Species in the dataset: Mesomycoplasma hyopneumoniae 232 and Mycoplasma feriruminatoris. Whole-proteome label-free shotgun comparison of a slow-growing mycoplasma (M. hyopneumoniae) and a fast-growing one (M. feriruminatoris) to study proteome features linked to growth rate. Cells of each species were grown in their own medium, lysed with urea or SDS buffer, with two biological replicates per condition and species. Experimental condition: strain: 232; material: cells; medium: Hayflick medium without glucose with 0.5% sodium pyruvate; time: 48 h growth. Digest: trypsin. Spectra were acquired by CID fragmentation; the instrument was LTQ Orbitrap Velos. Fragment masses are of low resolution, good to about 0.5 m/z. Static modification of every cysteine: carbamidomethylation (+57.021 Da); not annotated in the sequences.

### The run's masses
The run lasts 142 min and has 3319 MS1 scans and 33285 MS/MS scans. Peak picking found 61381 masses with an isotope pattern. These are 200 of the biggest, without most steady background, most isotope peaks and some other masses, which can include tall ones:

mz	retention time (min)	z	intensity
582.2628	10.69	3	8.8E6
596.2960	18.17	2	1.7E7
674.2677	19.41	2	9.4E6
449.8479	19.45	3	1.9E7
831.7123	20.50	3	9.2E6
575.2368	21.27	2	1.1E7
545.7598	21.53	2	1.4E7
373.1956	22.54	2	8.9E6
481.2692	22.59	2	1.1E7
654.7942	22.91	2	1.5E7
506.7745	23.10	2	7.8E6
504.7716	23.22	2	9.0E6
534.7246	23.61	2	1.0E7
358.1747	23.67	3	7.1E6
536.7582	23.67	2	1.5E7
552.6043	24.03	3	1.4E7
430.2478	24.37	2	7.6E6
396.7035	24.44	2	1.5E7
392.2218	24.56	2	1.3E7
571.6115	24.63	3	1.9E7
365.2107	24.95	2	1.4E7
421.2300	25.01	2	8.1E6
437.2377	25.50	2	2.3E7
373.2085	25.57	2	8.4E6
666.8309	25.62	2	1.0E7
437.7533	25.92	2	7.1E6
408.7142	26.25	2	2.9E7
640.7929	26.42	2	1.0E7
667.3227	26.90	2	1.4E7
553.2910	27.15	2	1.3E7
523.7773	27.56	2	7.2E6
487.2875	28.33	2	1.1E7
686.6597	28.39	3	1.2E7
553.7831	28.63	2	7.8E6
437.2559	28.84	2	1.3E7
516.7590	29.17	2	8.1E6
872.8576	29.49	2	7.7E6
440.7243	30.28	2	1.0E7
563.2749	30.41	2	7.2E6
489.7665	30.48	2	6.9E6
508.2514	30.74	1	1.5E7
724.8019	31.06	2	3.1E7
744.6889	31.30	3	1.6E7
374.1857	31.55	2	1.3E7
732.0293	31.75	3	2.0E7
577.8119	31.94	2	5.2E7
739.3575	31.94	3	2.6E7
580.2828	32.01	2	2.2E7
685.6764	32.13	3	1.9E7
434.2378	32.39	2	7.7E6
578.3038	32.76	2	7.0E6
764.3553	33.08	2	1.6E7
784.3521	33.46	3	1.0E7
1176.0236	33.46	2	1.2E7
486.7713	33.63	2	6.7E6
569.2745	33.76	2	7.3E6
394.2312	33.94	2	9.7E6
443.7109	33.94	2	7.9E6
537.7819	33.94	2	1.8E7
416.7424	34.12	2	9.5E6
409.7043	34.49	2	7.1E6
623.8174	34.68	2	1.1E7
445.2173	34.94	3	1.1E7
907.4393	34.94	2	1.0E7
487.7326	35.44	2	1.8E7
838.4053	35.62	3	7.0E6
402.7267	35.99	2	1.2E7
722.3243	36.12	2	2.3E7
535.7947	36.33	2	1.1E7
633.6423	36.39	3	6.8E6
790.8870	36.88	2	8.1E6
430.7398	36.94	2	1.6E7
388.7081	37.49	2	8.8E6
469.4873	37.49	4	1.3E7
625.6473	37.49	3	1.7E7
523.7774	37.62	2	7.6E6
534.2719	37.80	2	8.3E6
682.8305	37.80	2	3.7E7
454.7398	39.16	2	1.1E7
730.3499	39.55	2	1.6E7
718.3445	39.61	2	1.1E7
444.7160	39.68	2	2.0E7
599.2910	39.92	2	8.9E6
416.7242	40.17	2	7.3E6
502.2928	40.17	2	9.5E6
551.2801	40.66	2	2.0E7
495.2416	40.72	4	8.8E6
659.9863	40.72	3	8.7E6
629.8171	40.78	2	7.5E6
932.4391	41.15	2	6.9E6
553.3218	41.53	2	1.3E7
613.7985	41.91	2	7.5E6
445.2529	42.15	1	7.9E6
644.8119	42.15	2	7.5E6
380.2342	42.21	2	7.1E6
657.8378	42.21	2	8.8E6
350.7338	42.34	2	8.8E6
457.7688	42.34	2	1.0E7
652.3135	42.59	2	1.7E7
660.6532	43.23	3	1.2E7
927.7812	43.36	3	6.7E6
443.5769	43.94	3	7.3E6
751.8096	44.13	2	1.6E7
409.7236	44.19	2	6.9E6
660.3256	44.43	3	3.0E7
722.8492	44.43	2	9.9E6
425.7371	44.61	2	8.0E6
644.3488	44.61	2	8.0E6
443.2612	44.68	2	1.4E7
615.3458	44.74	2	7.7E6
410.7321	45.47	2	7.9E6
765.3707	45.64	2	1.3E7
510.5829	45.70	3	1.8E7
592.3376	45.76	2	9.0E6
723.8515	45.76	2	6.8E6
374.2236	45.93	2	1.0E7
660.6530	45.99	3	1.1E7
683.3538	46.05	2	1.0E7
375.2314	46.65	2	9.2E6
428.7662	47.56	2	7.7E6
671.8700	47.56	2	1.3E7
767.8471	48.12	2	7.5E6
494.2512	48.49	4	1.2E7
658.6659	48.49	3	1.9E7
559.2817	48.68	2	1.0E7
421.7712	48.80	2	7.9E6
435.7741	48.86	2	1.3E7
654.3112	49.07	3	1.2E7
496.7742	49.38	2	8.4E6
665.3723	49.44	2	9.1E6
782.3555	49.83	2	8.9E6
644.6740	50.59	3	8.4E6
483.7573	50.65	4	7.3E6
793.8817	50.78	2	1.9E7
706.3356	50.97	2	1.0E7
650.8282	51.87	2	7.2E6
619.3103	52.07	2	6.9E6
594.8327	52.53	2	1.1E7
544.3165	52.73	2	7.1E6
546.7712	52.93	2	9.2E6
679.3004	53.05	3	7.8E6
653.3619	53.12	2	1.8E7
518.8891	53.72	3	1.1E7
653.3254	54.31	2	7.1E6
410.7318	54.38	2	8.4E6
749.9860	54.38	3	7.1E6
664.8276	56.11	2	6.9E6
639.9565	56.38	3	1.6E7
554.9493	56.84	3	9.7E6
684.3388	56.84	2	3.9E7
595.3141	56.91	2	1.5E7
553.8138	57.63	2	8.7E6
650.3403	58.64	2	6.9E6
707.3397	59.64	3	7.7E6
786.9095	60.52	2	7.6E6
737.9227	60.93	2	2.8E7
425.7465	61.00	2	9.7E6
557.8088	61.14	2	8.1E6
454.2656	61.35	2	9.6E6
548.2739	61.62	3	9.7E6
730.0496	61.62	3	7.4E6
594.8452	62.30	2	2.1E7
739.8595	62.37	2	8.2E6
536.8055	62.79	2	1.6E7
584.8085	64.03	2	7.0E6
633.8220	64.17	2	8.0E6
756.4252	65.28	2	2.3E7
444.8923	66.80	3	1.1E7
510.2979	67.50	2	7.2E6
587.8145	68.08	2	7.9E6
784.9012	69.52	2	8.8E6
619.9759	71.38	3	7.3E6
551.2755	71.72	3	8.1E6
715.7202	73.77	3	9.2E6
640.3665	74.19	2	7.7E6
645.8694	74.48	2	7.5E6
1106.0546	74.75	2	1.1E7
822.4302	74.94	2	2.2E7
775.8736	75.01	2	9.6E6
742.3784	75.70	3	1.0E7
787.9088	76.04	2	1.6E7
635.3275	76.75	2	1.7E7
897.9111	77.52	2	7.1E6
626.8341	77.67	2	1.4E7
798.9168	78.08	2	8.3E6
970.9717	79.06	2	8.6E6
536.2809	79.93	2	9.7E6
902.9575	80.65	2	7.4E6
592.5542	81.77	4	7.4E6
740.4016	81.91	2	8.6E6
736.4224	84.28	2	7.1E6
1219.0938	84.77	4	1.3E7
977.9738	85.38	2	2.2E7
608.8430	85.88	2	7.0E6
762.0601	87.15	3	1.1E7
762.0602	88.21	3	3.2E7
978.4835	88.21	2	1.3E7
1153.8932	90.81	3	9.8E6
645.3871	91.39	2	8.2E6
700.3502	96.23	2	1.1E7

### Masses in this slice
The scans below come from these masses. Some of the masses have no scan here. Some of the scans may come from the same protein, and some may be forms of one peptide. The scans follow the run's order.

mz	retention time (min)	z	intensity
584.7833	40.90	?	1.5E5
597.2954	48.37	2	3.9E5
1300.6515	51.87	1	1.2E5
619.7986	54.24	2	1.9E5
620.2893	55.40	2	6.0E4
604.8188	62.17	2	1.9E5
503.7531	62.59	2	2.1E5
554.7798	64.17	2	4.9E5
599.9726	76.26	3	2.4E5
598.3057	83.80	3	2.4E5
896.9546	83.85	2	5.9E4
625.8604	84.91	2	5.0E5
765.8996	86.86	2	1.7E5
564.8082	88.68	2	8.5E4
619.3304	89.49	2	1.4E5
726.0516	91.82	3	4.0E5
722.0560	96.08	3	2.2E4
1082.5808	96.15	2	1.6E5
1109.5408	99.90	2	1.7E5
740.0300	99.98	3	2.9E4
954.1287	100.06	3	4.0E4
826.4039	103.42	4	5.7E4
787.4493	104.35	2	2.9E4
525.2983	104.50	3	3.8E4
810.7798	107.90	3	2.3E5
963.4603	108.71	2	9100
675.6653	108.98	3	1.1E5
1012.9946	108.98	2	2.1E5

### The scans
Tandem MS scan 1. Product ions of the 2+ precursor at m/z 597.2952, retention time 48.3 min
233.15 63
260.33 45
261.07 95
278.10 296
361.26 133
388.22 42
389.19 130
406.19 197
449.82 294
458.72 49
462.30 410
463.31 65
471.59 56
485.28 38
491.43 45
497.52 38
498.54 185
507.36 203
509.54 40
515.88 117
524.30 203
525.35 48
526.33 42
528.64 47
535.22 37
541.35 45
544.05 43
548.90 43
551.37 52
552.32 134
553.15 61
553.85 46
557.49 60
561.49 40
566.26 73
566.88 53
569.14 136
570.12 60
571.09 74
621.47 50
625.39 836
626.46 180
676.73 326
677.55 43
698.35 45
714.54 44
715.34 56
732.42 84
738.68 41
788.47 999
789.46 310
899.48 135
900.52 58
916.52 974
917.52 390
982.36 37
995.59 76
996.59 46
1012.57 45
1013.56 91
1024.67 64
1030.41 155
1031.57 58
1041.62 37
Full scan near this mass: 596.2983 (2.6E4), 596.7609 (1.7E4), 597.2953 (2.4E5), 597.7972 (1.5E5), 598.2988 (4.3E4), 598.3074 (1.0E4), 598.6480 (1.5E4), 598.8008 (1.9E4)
Interpreted peaks: y2 +IK (260.33); y3 +T (361.26); y4 +T (462.30); y5 +Y (625.39); y6 +Y (788.47); y7 +Q (916.52); y7++ (458.72); y8++ +N (515.88); b2 +YN (278.10); b3 +Q (406.19); b4 +Y (569.14); b5 +Y (732.42); y7-NH3 (899.48); y7-H2O++ (449.82); y8-H2O (1012.57); y8-NH3 (1013.56); b2-NH3 (261.07); b3-H2O (388.22); b3-NH3 (389.19); b4-NH3 (552.32); b5-NH3 (715.34); y8 or b8-NH3 (1030.41); y4 isotope (463.31); b4-NH3 isotope (553.15); b4 isotope (570.12); y5 isotope (626.46); y6 isotope (789.46); y7-NH3 isotope (900.52); y7 isotope (917.52)
Suggested sequence: YNQYYTTIK (99%)
Protein: Lipoprotein B (mhp390, Q600R4, Mesomycoplasma hyopneumoniae)

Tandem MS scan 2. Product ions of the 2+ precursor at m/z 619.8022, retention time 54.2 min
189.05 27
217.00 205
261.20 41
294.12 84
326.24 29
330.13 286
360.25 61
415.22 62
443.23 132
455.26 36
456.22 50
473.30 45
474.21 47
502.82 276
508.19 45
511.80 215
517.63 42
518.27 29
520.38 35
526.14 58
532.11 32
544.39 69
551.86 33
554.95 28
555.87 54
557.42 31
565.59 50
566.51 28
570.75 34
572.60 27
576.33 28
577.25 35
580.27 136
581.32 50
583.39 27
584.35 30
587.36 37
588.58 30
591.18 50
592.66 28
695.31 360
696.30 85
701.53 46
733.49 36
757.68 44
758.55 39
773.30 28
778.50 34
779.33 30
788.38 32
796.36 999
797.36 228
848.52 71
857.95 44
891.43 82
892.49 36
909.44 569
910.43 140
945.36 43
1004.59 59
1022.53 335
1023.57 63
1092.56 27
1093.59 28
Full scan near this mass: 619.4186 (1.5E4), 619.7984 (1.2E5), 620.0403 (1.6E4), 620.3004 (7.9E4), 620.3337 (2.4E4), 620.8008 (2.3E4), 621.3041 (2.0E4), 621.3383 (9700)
Interpreted peaks: y2 +FK (294.12); y5 +NGD (580.27); y6 +D (695.31); y7 +T (796.36); y8 +L (909.44); y8++ (455.26); y9 +I (1022.53); y9++ (511.80); y10++ +E (576.33); b2 +SE (217.00); b3 +I (330.13); b4 +L (443.23); b5 +T (544.39); b7 +DN (773.30); b9 +GD (945.36); b10 +F (1092.56); y8-H2O (891.43); y9-H2O (1004.59); y9-H2O++ (502.82); a2 (189.05); a4 (415.22); y5 isotope (581.32); y6 isotope (696.30); y7 isotope (797.36); y8 isotope (910.43); y9 isotope (1023.57)
Suggested sequence: SEILTDNGDFK (90%)
Protein: Lipoprotein B (mhp390, Q600R4, Mesomycoplasma hyopneumoniae)

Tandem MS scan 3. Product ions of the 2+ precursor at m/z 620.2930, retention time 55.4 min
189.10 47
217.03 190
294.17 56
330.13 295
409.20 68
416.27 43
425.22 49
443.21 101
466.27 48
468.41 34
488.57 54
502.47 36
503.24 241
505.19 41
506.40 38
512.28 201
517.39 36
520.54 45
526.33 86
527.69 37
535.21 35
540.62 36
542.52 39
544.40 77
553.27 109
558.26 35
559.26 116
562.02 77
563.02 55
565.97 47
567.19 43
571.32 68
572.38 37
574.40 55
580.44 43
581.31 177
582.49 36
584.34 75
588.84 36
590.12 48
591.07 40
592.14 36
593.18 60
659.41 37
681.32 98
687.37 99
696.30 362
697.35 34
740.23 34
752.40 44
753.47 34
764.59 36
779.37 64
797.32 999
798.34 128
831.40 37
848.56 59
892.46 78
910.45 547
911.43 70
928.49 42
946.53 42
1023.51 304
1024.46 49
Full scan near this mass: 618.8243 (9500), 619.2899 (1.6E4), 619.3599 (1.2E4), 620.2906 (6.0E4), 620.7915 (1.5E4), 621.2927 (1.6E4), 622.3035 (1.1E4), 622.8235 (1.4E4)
Relative to scan 2, the neutral mass is about 0.98 Da heavier. Shared peaks include that scan's b2, b3, b4, b5, y2 and y9++.
Interpreted peaks: y2 +FK (294.17); y3 +D (409.20); y4 +G (466.27); y5 +N(deam) (581.31); y6 +D (696.30); y7 +T (797.32); y8 +L (910.45); y9 +I (1023.51); y9++ (512.28); b2 +SE (217.03); b3 +I (330.13); b4 +L (443.21); b5 +T (544.40); b6 +D (659.41); b8 +N(deam)G (831.40); b9 +D (946.53); y7-H2O (779.37); y8-H2O (892.46); y9-H2O++ (503.24); b4-H2O (425.22); b5-H2O (526.33); a2 (189.10); y5 isotope (582.49); y6 isotope (697.35); y7 isotope (798.34); y8 isotope (911.43); y9 isotope (1024.46)
Suggested sequence: SEILTDN(deam)GDFK (98%)
Protein: Lipoprotein B (mhp390, Q600R4, Mesomycoplasma hyopneumoniae)

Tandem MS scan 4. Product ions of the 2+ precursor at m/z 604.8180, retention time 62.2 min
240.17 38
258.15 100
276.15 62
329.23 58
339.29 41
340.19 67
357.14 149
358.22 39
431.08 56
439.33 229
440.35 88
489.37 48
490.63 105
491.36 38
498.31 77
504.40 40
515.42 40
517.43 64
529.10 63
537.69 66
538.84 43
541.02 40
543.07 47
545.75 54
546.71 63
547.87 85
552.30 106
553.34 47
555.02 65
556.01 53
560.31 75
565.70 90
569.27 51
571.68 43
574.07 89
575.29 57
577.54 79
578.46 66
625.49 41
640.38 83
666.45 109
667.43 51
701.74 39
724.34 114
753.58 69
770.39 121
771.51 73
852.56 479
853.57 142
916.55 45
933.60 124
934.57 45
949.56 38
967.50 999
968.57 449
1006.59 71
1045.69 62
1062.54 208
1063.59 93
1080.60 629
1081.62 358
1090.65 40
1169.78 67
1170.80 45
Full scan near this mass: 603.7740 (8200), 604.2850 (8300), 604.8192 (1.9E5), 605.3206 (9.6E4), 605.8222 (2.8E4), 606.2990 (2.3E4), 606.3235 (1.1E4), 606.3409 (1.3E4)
Interpreted peaks: y2 +EK (276.15); y3 +Y (439.33); y4 +L (552.30); y5 +N (666.45); y6 +W (852.56); y7 +D (967.50); y8 +I (1080.60); b3 +KID (357.14); b6 +WNL (770.39); b7 +Y (933.60); b8 +E (1062.54); y2-H2O (258.15); y7-H2O (949.56); b3-H2O (339.29); b3-NH3 (340.19); b5-NH3 (640.38); b6-NH3 (753.58); b7-NH3 (916.55); b8-NH3 (1045.69); a3 (329.23); b3 isotope (358.22); y3 isotope (440.35); y4 isotope (553.34); y5 isotope (667.43); b6 isotope (771.51); y6 isotope (853.57); b7 isotope (934.57); y7 isotope (968.57); b8 isotope (1063.59); y8 isotope (1081.62)
Suggested sequence: KIDWNLYEK (99%)
Protein: Lipoprotein B (mhp390, Q600R4, Mesomycoplasma hyopneumoniae)

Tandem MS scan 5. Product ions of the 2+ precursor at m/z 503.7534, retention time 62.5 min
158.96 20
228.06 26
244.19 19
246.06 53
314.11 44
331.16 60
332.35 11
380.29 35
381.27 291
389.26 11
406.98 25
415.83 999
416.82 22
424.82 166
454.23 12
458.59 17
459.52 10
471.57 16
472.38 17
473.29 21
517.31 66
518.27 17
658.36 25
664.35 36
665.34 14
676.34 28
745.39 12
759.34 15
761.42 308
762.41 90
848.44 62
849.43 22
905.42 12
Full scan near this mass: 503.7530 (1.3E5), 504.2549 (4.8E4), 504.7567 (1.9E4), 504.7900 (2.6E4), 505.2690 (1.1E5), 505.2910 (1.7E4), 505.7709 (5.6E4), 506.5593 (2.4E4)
Interpreted peaks: y2 +PK (244.19); y3 +S (331.16); y4 +W (517.31); y5 +F (664.35); y6 +P (761.42); y6++ (381.27); y7 +S (848.44); y7++ (424.82); b3 +TGS (246.06); b6 +PFW (676.34); y3-NH3 (314.11); y7-H2O++ (415.83); b3-H2O (228.06); b5-NH3 (473.29); b6-H2O (658.36); y4 isotope (518.27); y5 isotope (665.34); y6 isotope (762.41); y7 isotope (849.43)
Suggested sequence: TGSPFWSPK (99%)
Protein: Lipoprotein B (mhp390, Q600R4, Mesomycoplasma hyopneumoniae)

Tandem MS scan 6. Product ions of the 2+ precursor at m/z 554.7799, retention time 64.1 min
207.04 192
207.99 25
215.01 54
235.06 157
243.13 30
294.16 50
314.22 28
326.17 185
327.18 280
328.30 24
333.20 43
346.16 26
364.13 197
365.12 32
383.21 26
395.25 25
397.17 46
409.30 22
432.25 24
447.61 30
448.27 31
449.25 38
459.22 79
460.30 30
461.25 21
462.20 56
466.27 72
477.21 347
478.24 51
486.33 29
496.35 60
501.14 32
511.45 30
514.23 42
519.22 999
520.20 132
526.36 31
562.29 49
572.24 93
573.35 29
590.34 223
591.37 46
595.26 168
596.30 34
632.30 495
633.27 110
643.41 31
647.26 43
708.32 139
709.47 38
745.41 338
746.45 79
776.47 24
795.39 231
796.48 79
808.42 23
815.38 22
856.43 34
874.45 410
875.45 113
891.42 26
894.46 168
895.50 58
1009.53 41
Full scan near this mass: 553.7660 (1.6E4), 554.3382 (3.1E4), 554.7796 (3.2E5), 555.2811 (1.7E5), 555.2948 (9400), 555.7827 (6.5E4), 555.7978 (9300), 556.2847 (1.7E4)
Interpreted peaks: y3 +DAK (333.20); y4 +E (462.20); y5 +G (519.22); y6 +I (632.30); y7 +L (745.41); y8 +E (874.45); b2 +SF (235.06); b3 +E (364.13); b4 +L (477.21); b5 +I (590.34); b6 +G (647.26); b7 +E (776.47); b8 +D (891.42); y5-H2O (501.14); y8-H2O (856.43); b3-H2O (346.16); b4-H2O (459.22); b5-H2O (572.24); a2 (207.04); a4 (449.25); a5 (562.29); b3 isotope (365.12); b4-H2O isotope (460.30); b4 isotope (478.24); y5 isotope (520.20); b5-H2O isotope (573.35); b5 isotope (591.37); y6 isotope (633.27); y7 isotope (746.45); y8 isotope (875.45)
Suggested sequence: SFELIGEDAK (99%)
Protein: Lipoprotein B (mhp390, Q600R4, Mesomycoplasma hyopneumoniae)

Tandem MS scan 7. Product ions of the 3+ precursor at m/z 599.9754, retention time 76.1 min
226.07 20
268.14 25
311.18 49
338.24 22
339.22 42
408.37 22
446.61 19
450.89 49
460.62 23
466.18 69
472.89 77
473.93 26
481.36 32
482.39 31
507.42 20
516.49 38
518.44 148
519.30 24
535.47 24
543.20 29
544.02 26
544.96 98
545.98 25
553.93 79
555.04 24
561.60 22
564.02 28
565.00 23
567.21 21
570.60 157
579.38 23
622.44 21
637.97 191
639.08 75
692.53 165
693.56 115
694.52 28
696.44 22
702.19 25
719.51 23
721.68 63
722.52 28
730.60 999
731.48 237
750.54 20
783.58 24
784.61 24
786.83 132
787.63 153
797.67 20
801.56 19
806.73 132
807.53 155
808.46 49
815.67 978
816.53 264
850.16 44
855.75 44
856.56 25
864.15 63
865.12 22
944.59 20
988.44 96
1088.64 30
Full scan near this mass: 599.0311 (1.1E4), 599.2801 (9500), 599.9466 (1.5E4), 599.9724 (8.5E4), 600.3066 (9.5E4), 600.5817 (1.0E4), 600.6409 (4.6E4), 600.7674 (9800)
Interpreted peaks: y2 +YR (338.24); y3 +Q (466.18); y4 +L (579.38); y5 +L (692.53); y6 +D (807.53); y7 +H (944.59); y8++ +S (516.49); y10++ +WG (637.97); y12++ +GQ (730.60); y13++ +I (786.83); y14++ +G (815.67); y15++ +P (864.15); b4 (339.22); b11++ (553.93); y14-H2O++ (806.73); y15-H2O+++ (570.60); y9++ or b11-H2O++ (544.96); y6 isotope (808.46)
Suggested sequence: APGIGQWGSHDLLQYR (99%)
Protein: Lipoprotein B (mhp390, Q600R4, Mesomycoplasma hyopneumoniae)

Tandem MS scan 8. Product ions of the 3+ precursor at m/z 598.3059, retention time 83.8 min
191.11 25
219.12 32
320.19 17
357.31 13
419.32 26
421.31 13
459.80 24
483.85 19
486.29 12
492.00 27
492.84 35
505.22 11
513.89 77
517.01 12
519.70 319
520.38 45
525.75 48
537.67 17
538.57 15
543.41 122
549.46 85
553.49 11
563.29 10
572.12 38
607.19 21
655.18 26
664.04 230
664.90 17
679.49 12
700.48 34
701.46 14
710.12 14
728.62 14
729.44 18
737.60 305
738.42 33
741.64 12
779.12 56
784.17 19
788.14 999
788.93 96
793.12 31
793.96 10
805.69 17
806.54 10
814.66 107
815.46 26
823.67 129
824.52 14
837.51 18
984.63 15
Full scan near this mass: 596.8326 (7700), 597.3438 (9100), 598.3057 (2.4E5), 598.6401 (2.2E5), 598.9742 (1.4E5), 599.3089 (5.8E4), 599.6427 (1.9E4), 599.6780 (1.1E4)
Interpreted peaks: y6 (700.48); y7++ +H (419.32); y8++ +F (492.84); y10++ +DI (607.19); y11++ +N (664.04); y12++ +F (737.60); y12+++ (492.00); y13++ +T (788.14); y13+++ (525.75); y14++ +A (823.67); b2 +FA (219.12); y13-H2O++ (779.12); y13-H2O+++ (519.70); y14-H2O+++ (543.41); a2 (191.11); y9++ or y14+++ (549.46); y6 isotope (701.46)
Suggested sequence: FATFNDIFHTNQPLK (99%)
Protein: Lipoprotein B (mhp390, Q600R4, Mesomycoplasma hyopneumoniae)

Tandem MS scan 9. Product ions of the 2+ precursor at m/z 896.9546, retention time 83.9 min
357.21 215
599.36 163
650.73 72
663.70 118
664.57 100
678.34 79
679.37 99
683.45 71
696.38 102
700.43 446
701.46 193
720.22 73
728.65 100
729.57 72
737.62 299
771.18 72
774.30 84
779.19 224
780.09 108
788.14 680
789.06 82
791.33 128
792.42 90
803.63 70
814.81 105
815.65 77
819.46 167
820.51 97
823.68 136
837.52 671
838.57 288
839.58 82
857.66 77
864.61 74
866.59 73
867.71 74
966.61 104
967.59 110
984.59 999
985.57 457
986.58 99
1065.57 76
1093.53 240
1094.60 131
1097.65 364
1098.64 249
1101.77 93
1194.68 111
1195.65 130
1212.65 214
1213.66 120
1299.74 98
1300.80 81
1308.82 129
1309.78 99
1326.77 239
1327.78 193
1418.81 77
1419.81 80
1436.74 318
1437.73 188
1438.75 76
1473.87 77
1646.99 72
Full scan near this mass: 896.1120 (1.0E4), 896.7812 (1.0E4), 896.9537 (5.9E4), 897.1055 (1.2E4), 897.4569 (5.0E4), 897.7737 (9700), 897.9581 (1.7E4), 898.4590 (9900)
The same neutral mass as scan 8, at another charge and at about the same time. The peaks in common include that scan's y6, y12++, y13++ and y14++.
Interpreted peaks: y3 +PLK (357.21); y5 +NQ (599.36); y6 +T (700.43); y7 +H (837.52); y8 +F (984.59); y9 +I (1097.65); y10 +D (1212.65); y11 +N (1326.77); y12 +F (1473.87); y12++ (737.62); y13++ +T (788.14); y14++ +A (823.68); b6 (696.38); b9 +IFH (1093.53); b12 +TNQ (1436.74); b14 +PL (1646.99); y6-NH3 (683.45); y7-H2O (819.46); y8-H2O (966.61); y8-NH3 (967.59); y10-NH3 (1195.65); b6-H2O (678.34); b6-NH3 (679.37); b7-H2O (791.33); b12-H2O (1418.81); b12-NH3 (1419.81); a9 (1065.57); b10 or y10-H2O (1194.68); y6 isotope (701.46); y7 isotope (838.57); y8 isotope (985.57); b9 isotope (1094.60); y9 isotope (1098.64); y10 isotope (1213.66); y11 isotope (1327.78); b12 isotope (1437.73)
Suggested sequence: FATFNDIFHTNQPLK (99%)
Protein: Lipoprotein B (mhp390, Q600R4, Mesomycoplasma hyopneumoniae)

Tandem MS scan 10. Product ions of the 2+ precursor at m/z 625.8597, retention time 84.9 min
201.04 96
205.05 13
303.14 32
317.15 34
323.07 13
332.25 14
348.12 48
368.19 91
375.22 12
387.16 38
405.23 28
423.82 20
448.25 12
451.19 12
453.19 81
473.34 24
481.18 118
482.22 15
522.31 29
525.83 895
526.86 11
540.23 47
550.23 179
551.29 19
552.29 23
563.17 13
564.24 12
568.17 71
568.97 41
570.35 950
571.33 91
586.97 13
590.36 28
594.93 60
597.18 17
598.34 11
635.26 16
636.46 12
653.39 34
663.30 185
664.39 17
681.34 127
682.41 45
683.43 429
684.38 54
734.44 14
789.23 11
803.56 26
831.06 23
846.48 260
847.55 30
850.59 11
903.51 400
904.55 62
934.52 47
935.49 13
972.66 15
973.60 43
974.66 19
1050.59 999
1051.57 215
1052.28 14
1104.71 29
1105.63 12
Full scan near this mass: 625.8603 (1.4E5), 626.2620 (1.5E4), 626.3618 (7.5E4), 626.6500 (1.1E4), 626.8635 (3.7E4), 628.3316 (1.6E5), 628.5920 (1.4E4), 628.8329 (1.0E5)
Interpreted peaks: y3 +GIK (317.15); y5 +GV (473.34); y6 +P (570.35); y7 +I (683.43); y8 +Y (846.48); y8++ (423.82); y9 +G (903.51); y10 +F (1050.59); y10++ (525.83); b2 +TV (201.04); b3 +F (348.12); b4 +G (405.23); b5 +Y (568.17); b6 +I (681.34); b9 +PGV (934.52); b11 +GI (1104.71); y6-H2O (552.29); b4-H2O (387.16); b5-H2O (550.23); b6-H2O (663.30); b10-H2O (973.60); a5 (540.23); a6 (653.39); b5-H2O isotope (551.29); y6 isotope (571.33); b6-H2O isotope (664.39); b6 isotope (682.41); y7 isotope (684.38); y8 isotope (847.55); y9 isotope (904.55); b9 isotope (935.49); b10-H2O isotope (974.66); y10 isotope (1051.57); b11 isotope (1105.63)
Suggested sequence: TVFGYIPGVGIK (99%)
Protein: Lipoprotein B (mhp390, Q600R4, Mesomycoplasma hyopneumoniae)

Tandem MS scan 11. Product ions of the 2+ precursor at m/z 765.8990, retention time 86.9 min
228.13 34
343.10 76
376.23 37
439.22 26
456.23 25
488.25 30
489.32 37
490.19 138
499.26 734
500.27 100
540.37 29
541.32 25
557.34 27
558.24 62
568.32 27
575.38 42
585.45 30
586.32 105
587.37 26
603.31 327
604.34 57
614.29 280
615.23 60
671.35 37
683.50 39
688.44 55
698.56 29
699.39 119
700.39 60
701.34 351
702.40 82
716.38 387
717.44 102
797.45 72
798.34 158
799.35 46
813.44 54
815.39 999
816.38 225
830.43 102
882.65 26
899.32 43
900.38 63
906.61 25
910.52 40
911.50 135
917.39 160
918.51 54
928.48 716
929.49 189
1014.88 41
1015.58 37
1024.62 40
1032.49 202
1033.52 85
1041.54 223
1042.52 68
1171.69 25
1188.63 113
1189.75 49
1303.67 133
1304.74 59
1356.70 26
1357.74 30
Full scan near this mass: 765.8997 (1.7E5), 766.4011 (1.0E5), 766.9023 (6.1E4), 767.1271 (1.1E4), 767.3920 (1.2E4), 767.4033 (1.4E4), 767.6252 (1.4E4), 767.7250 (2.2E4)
Interpreted peaks: y4 (499.26); y5 +D (614.29); y6 +S (701.34); y7 +N (815.39); y8 +I (928.48); y9 +L (1041.54); y10 +F (1188.63); y11 +D (1303.67); b2 +NL (228.13); b3 +D (343.10); b4 +F (490.19); b5 +L (603.31); b6 +I (716.38); b7 +N (830.43); b8 +S (917.39); b9 +D (1032.49); b12 +PNL (1356.70); y7-H2O (797.45); y7-NH3 (798.34); y8-H2O (910.52); y8-NH3 (911.50); y9-NH3 (1024.62); y10-NH3 (1171.69); b5-NH3 (586.32); b6-NH3 (699.39); b7-NH3 (813.44); b8-NH3 (900.38); b9-NH3 (1015.58); a5 (575.38); a6 (688.44); y4 isotope (500.27); b5-NH3 isotope (587.37); b5 isotope (604.34); y5 isotope (615.23); b6-NH3 isotope (700.39); y6 isotope (702.40); b6 isotope (717.44); y7-NH3 isotope (799.35); y7 isotope (816.38); b8 isotope (918.51); y8 isotope (929.49); b9 isotope (1033.52); y9 isotope (1042.52); y10 isotope (1189.75); y11 isotope (1304.74)
Suggested sequence: NLDFLINSDPNLR (99%)
Protein: Lipoprotein B (mhp390, Q600R4, Mesomycoplasma hyopneumoniae)

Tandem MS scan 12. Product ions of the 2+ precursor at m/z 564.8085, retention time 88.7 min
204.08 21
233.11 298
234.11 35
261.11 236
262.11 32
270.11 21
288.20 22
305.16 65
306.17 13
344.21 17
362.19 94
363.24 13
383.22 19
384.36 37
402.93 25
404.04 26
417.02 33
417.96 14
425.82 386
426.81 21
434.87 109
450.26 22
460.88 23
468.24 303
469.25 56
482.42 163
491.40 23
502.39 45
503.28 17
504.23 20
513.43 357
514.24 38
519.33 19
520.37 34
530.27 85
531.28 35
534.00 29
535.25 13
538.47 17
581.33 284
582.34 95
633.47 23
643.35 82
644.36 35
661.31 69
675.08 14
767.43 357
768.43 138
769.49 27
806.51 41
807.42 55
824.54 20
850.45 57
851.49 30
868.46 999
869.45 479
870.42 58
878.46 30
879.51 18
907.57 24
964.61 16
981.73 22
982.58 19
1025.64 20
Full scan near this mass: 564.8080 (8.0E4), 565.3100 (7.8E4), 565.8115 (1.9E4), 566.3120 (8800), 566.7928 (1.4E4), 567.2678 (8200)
Interpreted peaks: y2 +GK (204.08); y3 +T (305.16); y4 +Y (468.24); y5 +L (581.33); y6 +W (767.43); y6++ (384.36); y7 +T (868.46); y7++ (434.87); y8++ +L (491.40); b2 +FL (261.11); b3 +T (362.19); b5 +WL (661.31); b6 +Y (824.54); y3-NH3 (288.20); y4-H2O (450.26); y7-H2O (850.45); y7-H2O++ (425.82); y8-H2O++ (482.42); b3-H2O (344.21); b4-H2O (530.27); b5-H2O (643.35); b6-H2O (806.51); b7-H2O (907.57); a2 (233.11); b3 isotope (363.24); y4 isotope (469.25); b4-H2O isotope (531.28); y5 isotope (582.34); b5-H2O isotope (644.36); y6 isotope (768.43); y7 isotope (869.45)
Suggested sequence: FLTWLYTGK (99%)
Protein: Lipoprotein B (mhp390, Q600R4, Mesomycoplasma hyopneumoniae)

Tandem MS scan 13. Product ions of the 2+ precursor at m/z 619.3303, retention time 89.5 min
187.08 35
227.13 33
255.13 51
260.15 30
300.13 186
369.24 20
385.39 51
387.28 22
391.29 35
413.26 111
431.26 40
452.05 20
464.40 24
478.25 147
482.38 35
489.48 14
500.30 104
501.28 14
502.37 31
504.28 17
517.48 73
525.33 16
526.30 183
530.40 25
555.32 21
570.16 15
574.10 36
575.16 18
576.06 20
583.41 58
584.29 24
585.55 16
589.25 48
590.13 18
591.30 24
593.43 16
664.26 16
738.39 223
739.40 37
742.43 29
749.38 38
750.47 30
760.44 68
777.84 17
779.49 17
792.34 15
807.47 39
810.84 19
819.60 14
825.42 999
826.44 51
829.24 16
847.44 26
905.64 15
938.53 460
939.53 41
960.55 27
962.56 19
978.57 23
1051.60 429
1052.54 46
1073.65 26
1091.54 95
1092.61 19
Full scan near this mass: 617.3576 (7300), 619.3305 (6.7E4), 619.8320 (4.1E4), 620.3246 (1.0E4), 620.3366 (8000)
Interpreted peaks: y2 +LK (260.15); y3 +M (391.29); y4 +S (478.25); y6 +ME (738.39); y7 +S (825.42); y8 +I (938.53); y9 +I (1051.60); y9++ (526.30); b2 +SV (187.08); b3 +I (300.13); b5 +IS (500.30); b7 +ME (760.44); b8 +S (847.44); b9 +M (978.57); b10 +L (1091.54); y5-H2O (589.25); y7-H2O (807.47); b5-H2O (482.38); b7-H2O (742.43); b9-H2O (960.55); b10-H2O (1073.65); a4 (385.39); b4 or y7++ (413.26); b5 isotope (501.28); y5-H2O isotope (590.13); y6 isotope (739.40); y7 isotope (826.44); y8 isotope (939.53); y9 isotope (1052.54); b10 isotope (1092.61)
Suggested sequence: SVIISMESMLK (99%)
Protein: Lipoprotein B (mhp390, Q600R4, Mesomycoplasma hyopneumoniae)

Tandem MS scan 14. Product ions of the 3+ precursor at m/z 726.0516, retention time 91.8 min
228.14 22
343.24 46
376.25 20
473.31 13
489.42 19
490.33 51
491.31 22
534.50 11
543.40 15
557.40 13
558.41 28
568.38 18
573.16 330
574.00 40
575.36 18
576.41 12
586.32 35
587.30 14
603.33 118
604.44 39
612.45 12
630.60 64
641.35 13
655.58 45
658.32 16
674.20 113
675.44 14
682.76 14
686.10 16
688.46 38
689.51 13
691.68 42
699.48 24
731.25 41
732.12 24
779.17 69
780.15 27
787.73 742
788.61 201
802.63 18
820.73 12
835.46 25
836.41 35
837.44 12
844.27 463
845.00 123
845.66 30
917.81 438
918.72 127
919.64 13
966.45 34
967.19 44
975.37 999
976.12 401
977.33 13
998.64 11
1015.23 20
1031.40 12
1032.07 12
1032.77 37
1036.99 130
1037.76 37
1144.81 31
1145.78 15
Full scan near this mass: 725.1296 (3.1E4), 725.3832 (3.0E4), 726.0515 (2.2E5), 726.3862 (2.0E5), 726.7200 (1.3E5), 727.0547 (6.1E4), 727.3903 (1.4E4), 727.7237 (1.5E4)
Relative to scan 11, this peptide measures about 645.35 Da heavier. The peaks in common include that scan's b2, b3, b4, b5 and b9. Shifted by that mass: that scan's y4 to 1144.81 (y9 here).
Interpreted peaks: y9 (1144.81); y9++ (573.16); y10++ +D (630.60); y11++ +S (674.20); y12++ +N (731.25); y13++ +I (787.73); y14++ +L (844.27); y15++ +F (917.81); y16++ +D (975.37); b2 +NL (228.14); b3 +D (343.24); b4 +F (490.33); b5 +L (603.33); b9 (1032.77); b5-NH3 (586.32); b6-NH3 (699.48); b4 isotope (491.31); b5-NH3 isotope (587.30); b5 isotope (604.44); y9 isotope (1145.78)
Suggested sequence: NLDFLINSDPNLRQEFIK (99%)
Protein: Lipoprotein B (mhp390, Q600R4, Mesomycoplasma hyopneumoniae)

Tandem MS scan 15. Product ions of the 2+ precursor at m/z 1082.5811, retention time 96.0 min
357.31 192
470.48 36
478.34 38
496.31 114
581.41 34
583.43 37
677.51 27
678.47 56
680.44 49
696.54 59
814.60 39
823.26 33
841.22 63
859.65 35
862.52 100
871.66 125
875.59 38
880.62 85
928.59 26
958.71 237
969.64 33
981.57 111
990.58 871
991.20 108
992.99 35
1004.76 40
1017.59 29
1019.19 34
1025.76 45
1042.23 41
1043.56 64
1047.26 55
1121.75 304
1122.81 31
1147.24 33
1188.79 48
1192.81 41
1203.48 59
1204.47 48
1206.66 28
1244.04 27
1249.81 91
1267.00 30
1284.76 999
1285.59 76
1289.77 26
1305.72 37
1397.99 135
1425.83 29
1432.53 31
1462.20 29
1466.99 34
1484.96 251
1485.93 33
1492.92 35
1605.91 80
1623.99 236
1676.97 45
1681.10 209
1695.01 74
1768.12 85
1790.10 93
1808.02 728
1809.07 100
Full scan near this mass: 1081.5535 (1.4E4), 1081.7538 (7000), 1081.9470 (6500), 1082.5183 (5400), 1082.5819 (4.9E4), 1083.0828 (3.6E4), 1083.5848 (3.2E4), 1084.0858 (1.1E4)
Interpreted peaks: y3 +PIK (357.31); y4 +I (470.48); y5 +L (583.43); y8 +GSS (814.60); y9 +G (871.66); y10 +S (958.71); y11 +Y (1121.75); y12 +Y (1284.76); y13 +I (1397.99); y14 +S (1484.96); y16 +PV (1681.10); y16++ (841.22); y17 +S (1768.12); y19++ +PD (990.58); y20++ +L (1047.26); b6 (581.41); b7 +V (680.44); b9 +SI (880.62); b10 +Y (1043.56); b11 +Y (1206.66); b17 (1695.01); b18 +I (1808.02); y17-H2O++ (875.59); y19-H2O++ (981.57); b9-H2O (862.52); b10-H2O (1025.76); b11-H2O (1188.79); b17-H2O (1676.97); b18-H2O (1790.10); y11 isotope (1122.81); y12 isotope (1285.59); y14 isotope (1485.93); b18 isotope (1809.07)
Suggested sequence: ALPDSPVSIYYSGGSSLIPIK (99%)
Protein: Lipoprotein B (mhp390, Q600R4, Mesomycoplasma hyopneumoniae)

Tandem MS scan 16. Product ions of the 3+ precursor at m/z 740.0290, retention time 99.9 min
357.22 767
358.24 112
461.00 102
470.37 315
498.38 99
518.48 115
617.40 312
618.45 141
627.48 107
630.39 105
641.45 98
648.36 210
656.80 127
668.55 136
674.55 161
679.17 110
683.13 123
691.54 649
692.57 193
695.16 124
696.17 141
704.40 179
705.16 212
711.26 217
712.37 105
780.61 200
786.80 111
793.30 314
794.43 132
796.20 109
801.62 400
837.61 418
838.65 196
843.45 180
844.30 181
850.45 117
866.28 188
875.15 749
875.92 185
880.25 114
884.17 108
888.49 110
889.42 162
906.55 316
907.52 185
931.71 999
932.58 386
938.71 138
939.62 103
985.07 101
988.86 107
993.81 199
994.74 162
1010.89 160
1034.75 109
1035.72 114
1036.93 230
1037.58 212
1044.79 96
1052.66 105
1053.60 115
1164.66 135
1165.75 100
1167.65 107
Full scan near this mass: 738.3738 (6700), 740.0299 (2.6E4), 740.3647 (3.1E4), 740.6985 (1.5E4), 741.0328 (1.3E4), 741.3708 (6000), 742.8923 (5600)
Interpreted peaks: y3 +PLK (357.22); y4 +I (470.37); y5 +F (617.40); y6 +Y (780.61); y7 +G (837.61); y8 +T (938.71); y9 +N (1052.66); y11++ +ME (656.80); b6 (630.39); b7 +Y (793.30); b8 +L (906.55); b9 +M (1037.58); b12++ +ENT (691.54); b14++ +GY (801.62); b15++ +F (875.15); b16++ +I (931.71); b8-NH3 (889.42); y3 isotope (358.24); y5 isotope (618.45); b7 isotope (794.43); y7 isotope (838.65); b8 isotope (907.52); y8 isotope (939.62)
Suggested sequence: LTDNADYLMENTGYFIPLK (99%)
Protein: Lipoprotein B (mhp390, Q600R4, Mesomycoplasma hyopneumoniae)

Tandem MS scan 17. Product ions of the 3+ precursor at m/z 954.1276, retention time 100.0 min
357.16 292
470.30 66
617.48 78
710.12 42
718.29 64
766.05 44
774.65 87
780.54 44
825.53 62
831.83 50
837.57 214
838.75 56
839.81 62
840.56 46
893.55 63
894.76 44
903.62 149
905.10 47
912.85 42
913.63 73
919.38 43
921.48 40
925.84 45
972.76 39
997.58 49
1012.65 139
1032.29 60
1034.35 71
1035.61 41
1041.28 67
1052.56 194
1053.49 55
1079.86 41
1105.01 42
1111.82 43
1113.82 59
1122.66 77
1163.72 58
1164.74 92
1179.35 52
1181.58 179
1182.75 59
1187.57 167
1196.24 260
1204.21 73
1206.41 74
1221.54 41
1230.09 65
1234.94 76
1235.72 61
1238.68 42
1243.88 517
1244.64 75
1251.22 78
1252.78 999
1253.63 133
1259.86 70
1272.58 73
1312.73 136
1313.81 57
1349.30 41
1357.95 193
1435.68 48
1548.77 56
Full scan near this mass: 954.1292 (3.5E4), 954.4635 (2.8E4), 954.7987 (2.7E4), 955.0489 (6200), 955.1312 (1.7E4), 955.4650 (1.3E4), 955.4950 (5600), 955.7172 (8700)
Interpreted peaks: y3 +PLK (357.16); y4 +I (470.30); y5 +F (617.48); y6 +Y (780.54); y7 +G (837.57); y9 +NT (1052.56); y10 +E (1181.58); y11 +M (1312.73); y22++ (1259.86); b12 (1272.58); b13 +Y (1435.68); b13++ (718.29); b14 +L (1548.77); b14++ (774.65); b16++ +ME (905.10); b18++ +NT (1012.65); b20++ +GY (1122.66); b21++ +F (1196.24); b22++ +I (1252.78); b24++ +PL (1357.95); y8-NH3 (921.48); y9-NH3 (1035.61); y10-H2O (1163.72); b22-H2O++ (1243.88); y20-H2O++ or y10-NH3 (1164.74); y7 isotope (838.75); y9 isotope (1053.49); y10 isotope (1182.75); y11 isotope (1313.81)
Suggested sequence: NDIN(deam)GKLTDNADYLMENTGYFIPLK (45%); NDINGKLTDN(deam)ADYLMENTGYFIPLK (30%); N(deam)DINGKLTDNADYLMENTGYFIPLK (5%)
Same sequence; the site is what is uncertain.
Protein: Lipoprotein B (mhp390, Q600R4, Mesomycoplasma hyopneumoniae)

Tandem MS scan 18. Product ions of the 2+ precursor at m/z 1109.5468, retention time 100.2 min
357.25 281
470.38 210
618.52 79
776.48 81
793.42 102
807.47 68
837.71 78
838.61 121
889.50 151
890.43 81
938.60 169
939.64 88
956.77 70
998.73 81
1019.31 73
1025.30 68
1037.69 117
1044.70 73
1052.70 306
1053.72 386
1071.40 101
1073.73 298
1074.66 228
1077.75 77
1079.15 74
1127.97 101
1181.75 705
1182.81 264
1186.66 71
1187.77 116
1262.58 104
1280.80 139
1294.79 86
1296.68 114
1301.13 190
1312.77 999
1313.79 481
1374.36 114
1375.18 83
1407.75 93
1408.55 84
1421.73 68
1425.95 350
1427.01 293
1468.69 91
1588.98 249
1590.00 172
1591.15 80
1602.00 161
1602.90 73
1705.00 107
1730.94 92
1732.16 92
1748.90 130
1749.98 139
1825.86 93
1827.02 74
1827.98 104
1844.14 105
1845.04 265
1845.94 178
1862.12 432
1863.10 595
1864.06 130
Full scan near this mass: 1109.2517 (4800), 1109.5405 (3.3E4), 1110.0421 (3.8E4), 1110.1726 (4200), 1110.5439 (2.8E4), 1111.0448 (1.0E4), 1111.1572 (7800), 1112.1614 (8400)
Same neutral mass as scan 16, at another charge and at about the same time. The peaks in common include scan 16's b7, b9, y3, y4, y7, y8 and y9.
Interpreted peaks: y3 +PLK (357.25); y4 +I (470.38); y7 +GYF (837.71); y8 +T (938.60); y9 +N (1052.70); y10 +E (1181.75); y11 +M (1312.77); y12 +L (1425.95); y13 +Y (1588.98); b7 (793.42); b9 +LM (1037.69); b11 +EN (1280.80); b14 +TGY (1602.00); b15 +F (1748.90); b16 +I (1862.12); y11-H2O (1294.79); b7-NH3 (776.48); b8-NH3 (889.50); b11-H2O (1262.58); b13-NH3 (1421.73); b15-H2O (1730.94); b16-NH3 (1845.04); b8-NH3 isotope (890.43); y8 isotope (939.64); y10 isotope (1182.81); y11 isotope (1313.79); y12 isotope (1427.01); y13 isotope (1590.00); b14 isotope (1602.90); b15 isotope (1749.98); b16-NH3 isotope (1845.94); b16 isotope (1863.10)
Suggested sequence: LTDNADYLMENTGYFIPLK (90%)
Protein: Lipoprotein B (mhp390, Q600R4, Mesomycoplasma hyopneumoniae)

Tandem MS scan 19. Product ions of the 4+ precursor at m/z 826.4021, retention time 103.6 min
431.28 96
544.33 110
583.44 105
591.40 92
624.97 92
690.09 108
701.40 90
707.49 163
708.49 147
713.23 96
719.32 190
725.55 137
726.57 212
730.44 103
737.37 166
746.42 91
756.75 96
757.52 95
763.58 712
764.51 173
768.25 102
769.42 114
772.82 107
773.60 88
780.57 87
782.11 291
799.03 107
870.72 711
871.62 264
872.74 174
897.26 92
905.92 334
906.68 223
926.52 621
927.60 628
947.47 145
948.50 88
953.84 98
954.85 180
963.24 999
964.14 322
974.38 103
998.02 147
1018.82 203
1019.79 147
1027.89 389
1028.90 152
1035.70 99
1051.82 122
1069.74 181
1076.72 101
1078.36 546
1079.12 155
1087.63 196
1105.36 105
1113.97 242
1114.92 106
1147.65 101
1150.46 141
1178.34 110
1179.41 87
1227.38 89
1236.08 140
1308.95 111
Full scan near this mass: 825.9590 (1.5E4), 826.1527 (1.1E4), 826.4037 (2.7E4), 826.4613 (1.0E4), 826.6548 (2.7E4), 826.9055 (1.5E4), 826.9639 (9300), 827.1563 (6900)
Interpreted peaks: y3 +FHK (431.28); y4 +I (544.33); y8 (1035.70); y9 +D (1150.46); y12++ +FDL (763.58); y14++ +TI (870.72); y15++ +A (905.92); y17++ +EN(deam) (1027.89); y18++ +T (1078.36); y19++ +A (1113.97); y21++ +DE (1236.08); b5 (591.40); b6 +Q (719.32); b8 +LD (947.47); b10 +EA (1147.65); b11++ +T (624.97); b17++ (963.24); b6-H2O (701.40); b8 isotope (948.50)
Suggested sequence: FKEDAQLDEATEN(deam)ATIFDLDYSQIIFHK (55%); FKEDAQLDEATENATIFDLDYSQIIFHK selected as M+1 (30%)
Either deamidation, or the instrument picked a heavier isotope.
Protein: Lipoprotein B (mhp390, Q600R4, Mesomycoplasma hyopneumoniae)

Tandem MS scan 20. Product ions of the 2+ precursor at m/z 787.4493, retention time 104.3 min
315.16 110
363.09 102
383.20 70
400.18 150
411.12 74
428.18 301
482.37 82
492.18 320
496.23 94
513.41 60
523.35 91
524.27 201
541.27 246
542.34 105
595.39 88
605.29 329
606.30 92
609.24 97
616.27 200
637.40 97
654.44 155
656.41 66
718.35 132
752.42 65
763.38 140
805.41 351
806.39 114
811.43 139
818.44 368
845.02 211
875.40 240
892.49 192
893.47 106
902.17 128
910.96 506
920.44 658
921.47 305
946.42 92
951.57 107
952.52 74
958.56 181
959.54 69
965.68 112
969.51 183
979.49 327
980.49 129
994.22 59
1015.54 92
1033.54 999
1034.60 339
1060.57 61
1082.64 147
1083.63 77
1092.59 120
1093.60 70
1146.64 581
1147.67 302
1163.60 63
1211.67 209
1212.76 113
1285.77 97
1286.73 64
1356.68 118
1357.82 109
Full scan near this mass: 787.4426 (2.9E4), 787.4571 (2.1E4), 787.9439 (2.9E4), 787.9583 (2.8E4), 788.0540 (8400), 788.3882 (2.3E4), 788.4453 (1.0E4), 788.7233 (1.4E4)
Interpreted peaks: y3 +STR (363.09); y4 +E (492.18); y5 +I (605.29); y6 +L (718.35); y7 +S (805.41); y8 +D (920.44); y9 +L (1033.54); y10 +I (1146.64); b3 +ISN (315.16); b4 +I (428.18); b5 +I (541.27); b6 +L (654.44); b9 +DSL (969.51); b10 +I (1082.64); b11 +E (1211.67); y9-H2O (1015.54); y12-NH3 (1356.68); b4-NH3 (411.12); b5-H2O (523.35); b5-NH3 (524.27); b6-NH3 (637.40); b7-NH3 (752.42); b9-H2O (951.57); a4 (400.18); a5 (513.41); b5 isotope (542.34); y5 isotope (606.30); y7 isotope (806.39); y8 isotope (921.47); y9 isotope (1034.60); b10 isotope (1083.63); y10 isotope (1147.67); b11 isotope (1212.76); y12-NH3 isotope (1357.82)
Suggested sequence: ISNIILDSLIESTR (90%)
Protein: Lipoprotein B (mhp390, Q600R4, Mesomycoplasma hyopneumoniae)

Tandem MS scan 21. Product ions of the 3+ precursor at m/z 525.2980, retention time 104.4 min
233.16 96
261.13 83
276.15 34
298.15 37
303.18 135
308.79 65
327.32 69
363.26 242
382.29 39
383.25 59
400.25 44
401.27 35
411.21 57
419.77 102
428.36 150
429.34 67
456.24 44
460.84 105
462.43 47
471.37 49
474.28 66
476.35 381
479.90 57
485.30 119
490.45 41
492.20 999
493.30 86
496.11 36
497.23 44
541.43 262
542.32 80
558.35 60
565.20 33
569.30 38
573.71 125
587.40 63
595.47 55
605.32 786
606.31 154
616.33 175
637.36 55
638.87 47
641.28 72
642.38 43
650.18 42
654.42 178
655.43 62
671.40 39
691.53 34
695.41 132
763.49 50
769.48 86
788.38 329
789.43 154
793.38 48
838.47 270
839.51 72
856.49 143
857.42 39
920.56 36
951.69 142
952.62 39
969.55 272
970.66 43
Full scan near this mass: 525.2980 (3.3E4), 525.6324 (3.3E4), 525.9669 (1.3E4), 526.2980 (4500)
The same neutral mass as scan 20, in a different charge state and at about the same time. Shared peaks include that scan's b4, b5, b6, b9, y3, y4, y5 and y8.
Interpreted peaks: y2 +TR (276.15); y3 +S (363.26); y4 +E (492.20); y5 +I (605.32); y5++ (303.18); y8 +DSL (920.56); y8++ (460.84); y10++ +IL (573.71); b4 (428.36); b5 +I (541.43); b6 +L (654.42); b7 +D (769.48); b8 +S (856.49); b9 +L (969.55); b9++ (485.30); y4-H2O (474.28); y5-H2O (587.40); y7-NH3 (788.38); b3-NH3 (298.15); b4-NH3 (411.21); b6-NH3 (637.36); b8-H2O (838.47); b8-H2O++ (419.77); b9-H2O++ (476.35); y4 isotope (493.30); b5 isotope (542.32); b6 isotope (655.43); y7-NH3 isotope (789.43); b8 isotope (857.42); b9 isotope (970.66)
Suggested sequence: ISNIILDSLIESTR (99%)
Protein: Lipoprotein B (mhp390, Q600R4, Mesomycoplasma hyopneumoniae)

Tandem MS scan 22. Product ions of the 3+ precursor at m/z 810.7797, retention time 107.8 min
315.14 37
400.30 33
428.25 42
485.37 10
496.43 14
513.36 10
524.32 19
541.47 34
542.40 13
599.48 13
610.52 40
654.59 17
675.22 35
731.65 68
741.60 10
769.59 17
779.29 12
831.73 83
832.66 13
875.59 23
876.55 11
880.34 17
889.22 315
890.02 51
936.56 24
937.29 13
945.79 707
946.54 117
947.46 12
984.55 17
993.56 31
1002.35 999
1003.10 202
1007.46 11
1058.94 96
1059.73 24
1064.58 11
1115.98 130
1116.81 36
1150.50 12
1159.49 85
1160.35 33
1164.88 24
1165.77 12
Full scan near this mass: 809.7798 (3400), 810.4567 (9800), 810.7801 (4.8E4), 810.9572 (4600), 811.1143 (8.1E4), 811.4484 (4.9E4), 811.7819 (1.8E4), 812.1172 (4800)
Against scan 20, this peptide measures about 856.43 Da heavier. Recurring here: scan 20's b3, b4 and b5.
Interpreted peaks: y7 (875.59); y10++ +STR (610.52); y11++ +E (675.22); y12++ +I (731.65); y14++ +SL (831.73); y15++ +D (889.22); y16++ +L (945.79); y17++ +I (1002.35); y18++ +I (1058.94); y19++ +N (1115.98); y20++ +S (1159.49); b3 +ISN (315.14); b4 +I (428.25); b5 +I (541.47); y16-H2O++ (936.56); a4 (400.30); b5 isotope (542.40); y7 isotope (876.55)
Suggested sequence: ISNIILDSLIESTRFENPQIK (99%)
Protein: Lipoprotein B (mhp390, Q600R4, Mesomycoplasma hyopneumoniae)

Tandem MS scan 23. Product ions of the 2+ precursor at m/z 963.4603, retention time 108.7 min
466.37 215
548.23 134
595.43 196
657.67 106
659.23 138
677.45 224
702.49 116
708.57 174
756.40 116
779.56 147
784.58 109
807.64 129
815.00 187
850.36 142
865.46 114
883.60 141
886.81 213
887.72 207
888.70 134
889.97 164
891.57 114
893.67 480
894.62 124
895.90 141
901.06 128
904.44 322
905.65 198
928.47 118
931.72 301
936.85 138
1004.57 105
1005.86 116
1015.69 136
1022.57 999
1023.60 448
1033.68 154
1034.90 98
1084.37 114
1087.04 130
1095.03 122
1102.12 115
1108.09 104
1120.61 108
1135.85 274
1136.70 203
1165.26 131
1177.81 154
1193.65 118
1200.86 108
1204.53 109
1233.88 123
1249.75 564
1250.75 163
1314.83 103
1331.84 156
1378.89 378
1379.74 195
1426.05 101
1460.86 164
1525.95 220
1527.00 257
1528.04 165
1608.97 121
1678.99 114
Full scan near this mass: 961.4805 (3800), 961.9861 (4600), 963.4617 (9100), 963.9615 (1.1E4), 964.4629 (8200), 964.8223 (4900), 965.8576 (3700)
Interpreted peaks: y4 (466.37); y5 +E (595.43); y6 +L (708.57); y7 +A (779.56); y8 +N (893.67); y9 +E (1022.57); y10 +I (1135.85); y11 +N (1249.75); y12 +E (1378.89); y13 +F (1525.95); b6 (677.45); b8 +NI (904.44); b9 +E (1033.68); b12 +NAL (1331.84); b13 +E (1460.86); b15 +FA (1678.99); y14-H2O (1608.97); b9-H2O (1015.69); b12-NH3 (1314.83); y8 isotope (894.62); y9 isotope (1023.60); y10 isotope (1136.70); y11 isotope (1250.75); y12 isotope (1379.74); y13 isotope (1527.00)
Suggested sequence: DPSTFENIENALEFATK (99%)
Protein: Lipoprotein B (mhp390, Q600R4, Mesomycoplasma hyopneumoniae)

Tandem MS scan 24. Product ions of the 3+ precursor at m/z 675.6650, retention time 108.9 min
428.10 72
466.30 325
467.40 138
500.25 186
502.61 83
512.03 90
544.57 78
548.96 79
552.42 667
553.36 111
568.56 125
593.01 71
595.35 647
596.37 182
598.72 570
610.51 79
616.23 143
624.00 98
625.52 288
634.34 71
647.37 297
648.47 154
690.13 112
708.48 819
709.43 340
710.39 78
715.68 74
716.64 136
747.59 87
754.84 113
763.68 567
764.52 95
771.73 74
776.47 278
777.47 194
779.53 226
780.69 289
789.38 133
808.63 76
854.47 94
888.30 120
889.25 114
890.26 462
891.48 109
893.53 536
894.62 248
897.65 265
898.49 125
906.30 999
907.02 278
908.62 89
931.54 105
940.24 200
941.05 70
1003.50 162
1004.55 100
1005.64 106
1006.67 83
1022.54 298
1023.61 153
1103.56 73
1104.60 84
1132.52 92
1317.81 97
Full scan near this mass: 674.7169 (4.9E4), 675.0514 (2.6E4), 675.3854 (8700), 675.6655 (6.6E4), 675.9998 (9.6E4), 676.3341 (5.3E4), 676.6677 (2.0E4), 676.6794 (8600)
Compared with scan 23, the neutral mass is about 99.07 Da heavier. Shared peaks include that scan's y4, y5, y6, y7, y8 and y9. Shifted by that mass: scan 23's b6 to 776.47 (b7 here), b8 to 1003.50 (b9 here), b9 to 1132.52 (b10 here).
Interpreted peaks: y4 (466.30); y5 +E (595.35); y6 +L (708.48); y7 +A (779.53); y8 +N (893.53); y9 +E (1022.54); y9++ (512.03); y10++ +I (568.56); y11++ +N (625.52); y12++ +E (690.13); y13++ +F (763.68); y16++ +PST (906.30); b5 (500.25); b6 +F (647.37); b7 +E (776.47); b9 +NI (1003.50); b10 +E (1132.52); b11++ +N (624.00); b14++ +ALE (780.69); b17++ +FAT (940.24); y4 isotope (467.40); y5 isotope (596.37); b6 isotope (648.47); y6 isotope (709.43); y8 isotope (894.62); b9 isotope (1004.55); y9 isotope (1023.61)
Suggested sequence: VDPSTFENIENALEFATK (99%)
Protein: Lipoprotein B (mhp390, Q600R4, Mesomycoplasma hyopneumoniae)

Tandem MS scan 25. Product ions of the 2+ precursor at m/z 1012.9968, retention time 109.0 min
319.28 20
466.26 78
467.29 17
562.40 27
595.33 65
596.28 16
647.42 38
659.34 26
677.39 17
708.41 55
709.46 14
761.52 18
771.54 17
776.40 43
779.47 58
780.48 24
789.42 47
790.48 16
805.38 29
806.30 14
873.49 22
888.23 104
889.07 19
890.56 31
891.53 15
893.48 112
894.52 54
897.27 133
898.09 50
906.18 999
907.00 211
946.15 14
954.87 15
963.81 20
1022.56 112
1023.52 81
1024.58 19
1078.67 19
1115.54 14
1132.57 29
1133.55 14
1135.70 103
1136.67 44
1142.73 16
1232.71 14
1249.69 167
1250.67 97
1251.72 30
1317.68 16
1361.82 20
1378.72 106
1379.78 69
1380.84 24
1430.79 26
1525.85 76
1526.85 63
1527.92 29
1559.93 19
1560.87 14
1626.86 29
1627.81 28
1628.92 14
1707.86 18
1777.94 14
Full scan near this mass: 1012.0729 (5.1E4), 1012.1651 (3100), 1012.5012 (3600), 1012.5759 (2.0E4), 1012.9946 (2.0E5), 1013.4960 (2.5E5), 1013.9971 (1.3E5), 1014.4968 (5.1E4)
Same neutral mass as scan 24, in a different charge state and at about the same time. Shared peaks include that scan's b10, y4, y5, y6, y7, y8, y9 and y16++.
Interpreted peaks: y3 +ATK (319.28); y4 +F (466.26); y5 +E (595.33); y6 +L (708.41); y7 +A (779.47); y8 +N (893.48); y9 +E (1022.56); y10 +I (1135.70); y11 +N (1249.69); y12 +E (1378.72); y13 +F (1525.85); y14 +T (1626.86); y16++ +PS (906.18); b6 (647.42); b7 +E (776.40); b8 +N (890.56); b10 +IE (1132.57); b12 +NA (1317.68); b13 +L (1430.79); y12-NH3 (1361.82); y16-H2O++ (897.27); b8-NH3 (873.49); b10-NH3 (1115.54); y4 isotope (467.29); y5 isotope (596.28); y6 isotope (709.46); y7 isotope (780.48); b8 isotope (891.53); y8 isotope (894.52); y9 isotope (1023.52); b10 isotope (1133.55); y10 isotope (1136.67); y11 isotope (1250.67); y12 isotope (1379.78); y13 isotope (1526.85); y14 isotope (1627.81)
Suggested sequence: VDPSTFENIENALEFATK (99%)
Protein: Lipoprotein B (mhp390, Q600R4, Mesomycoplasma hyopneumoniae)

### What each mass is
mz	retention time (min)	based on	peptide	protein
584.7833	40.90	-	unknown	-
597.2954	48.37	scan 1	YNQYYTTIK	mhp390
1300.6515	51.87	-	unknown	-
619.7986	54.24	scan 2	SEILTDNGDFK	mhp390
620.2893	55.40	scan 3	SEILTDN(deam)GDFK	mhp390
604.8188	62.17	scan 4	KIDWNLYEK	mhp390
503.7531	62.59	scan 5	TGSPFWSPK	mhp390
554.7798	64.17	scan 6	SFELIGEDAK	mhp390
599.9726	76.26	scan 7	APGIGQWGSHDLLQYR	mhp390
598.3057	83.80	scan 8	FATFNDIFHTNQPLK	mhp390
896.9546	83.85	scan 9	FATFNDIFHTNQPLK	mhp390
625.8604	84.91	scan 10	TVFGYIPGVGIK	mhp390
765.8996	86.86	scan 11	NLDFLINSDPNLR	mhp390
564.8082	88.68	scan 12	FLTWLYTGK	mhp390
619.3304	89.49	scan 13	SVIISMESMLK	mhp390
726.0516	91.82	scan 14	NLDFLINSDPNLRQEFIK	mhp390
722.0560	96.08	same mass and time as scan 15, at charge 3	ALPDSPVSIYYSGGSSLIPIK	mhp390
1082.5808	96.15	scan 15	ALPDSPVSIYYSGGSSLIPIK	mhp390
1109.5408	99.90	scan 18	LTDNADYLMENTGYFIPLK	mhp390
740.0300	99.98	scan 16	LTDNADYLMENTGYFIPLK	mhp390
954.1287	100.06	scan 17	NDIN(deam)GKLTDNADYLMENTGYFIPLK (site uncertain)	mhp390
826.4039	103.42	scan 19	FKEDAQLDEATEN(deam)ATIFDLDYSQIIFHK (uncertain)	mhp390
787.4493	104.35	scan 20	ISNIILDSLIESTR	mhp390
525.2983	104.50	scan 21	ISNIILDSLIESTR	mhp390
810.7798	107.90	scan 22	ISNIILDSLIESTRFENPQIK	mhp390
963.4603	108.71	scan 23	DPSTFENIENALEFATK	mhp390
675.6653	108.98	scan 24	VDPSTFENIENALEFATK	mhp390
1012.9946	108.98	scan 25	VDPSTFENIENALEFATK	mhp390

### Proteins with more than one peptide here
- Scans 1, 2, 3, 4, 5, 6, 7, 8, 9, 10, 11, 12, 13, 14, 15, 16, 17, 18, 19, 20, 21, 22, 23, 24 and 25: 20 peptides of Lipoprotein B (mhp390, Q600R4, Mesomycoplasma hyopneumoniae). These scans cover residues 232-249, 256-283, 289-297, 300-317, 350-377, 400-435, 448-481, 496-504, 513-531, 537-547, 557-567 and 571-591 of its 604 residues.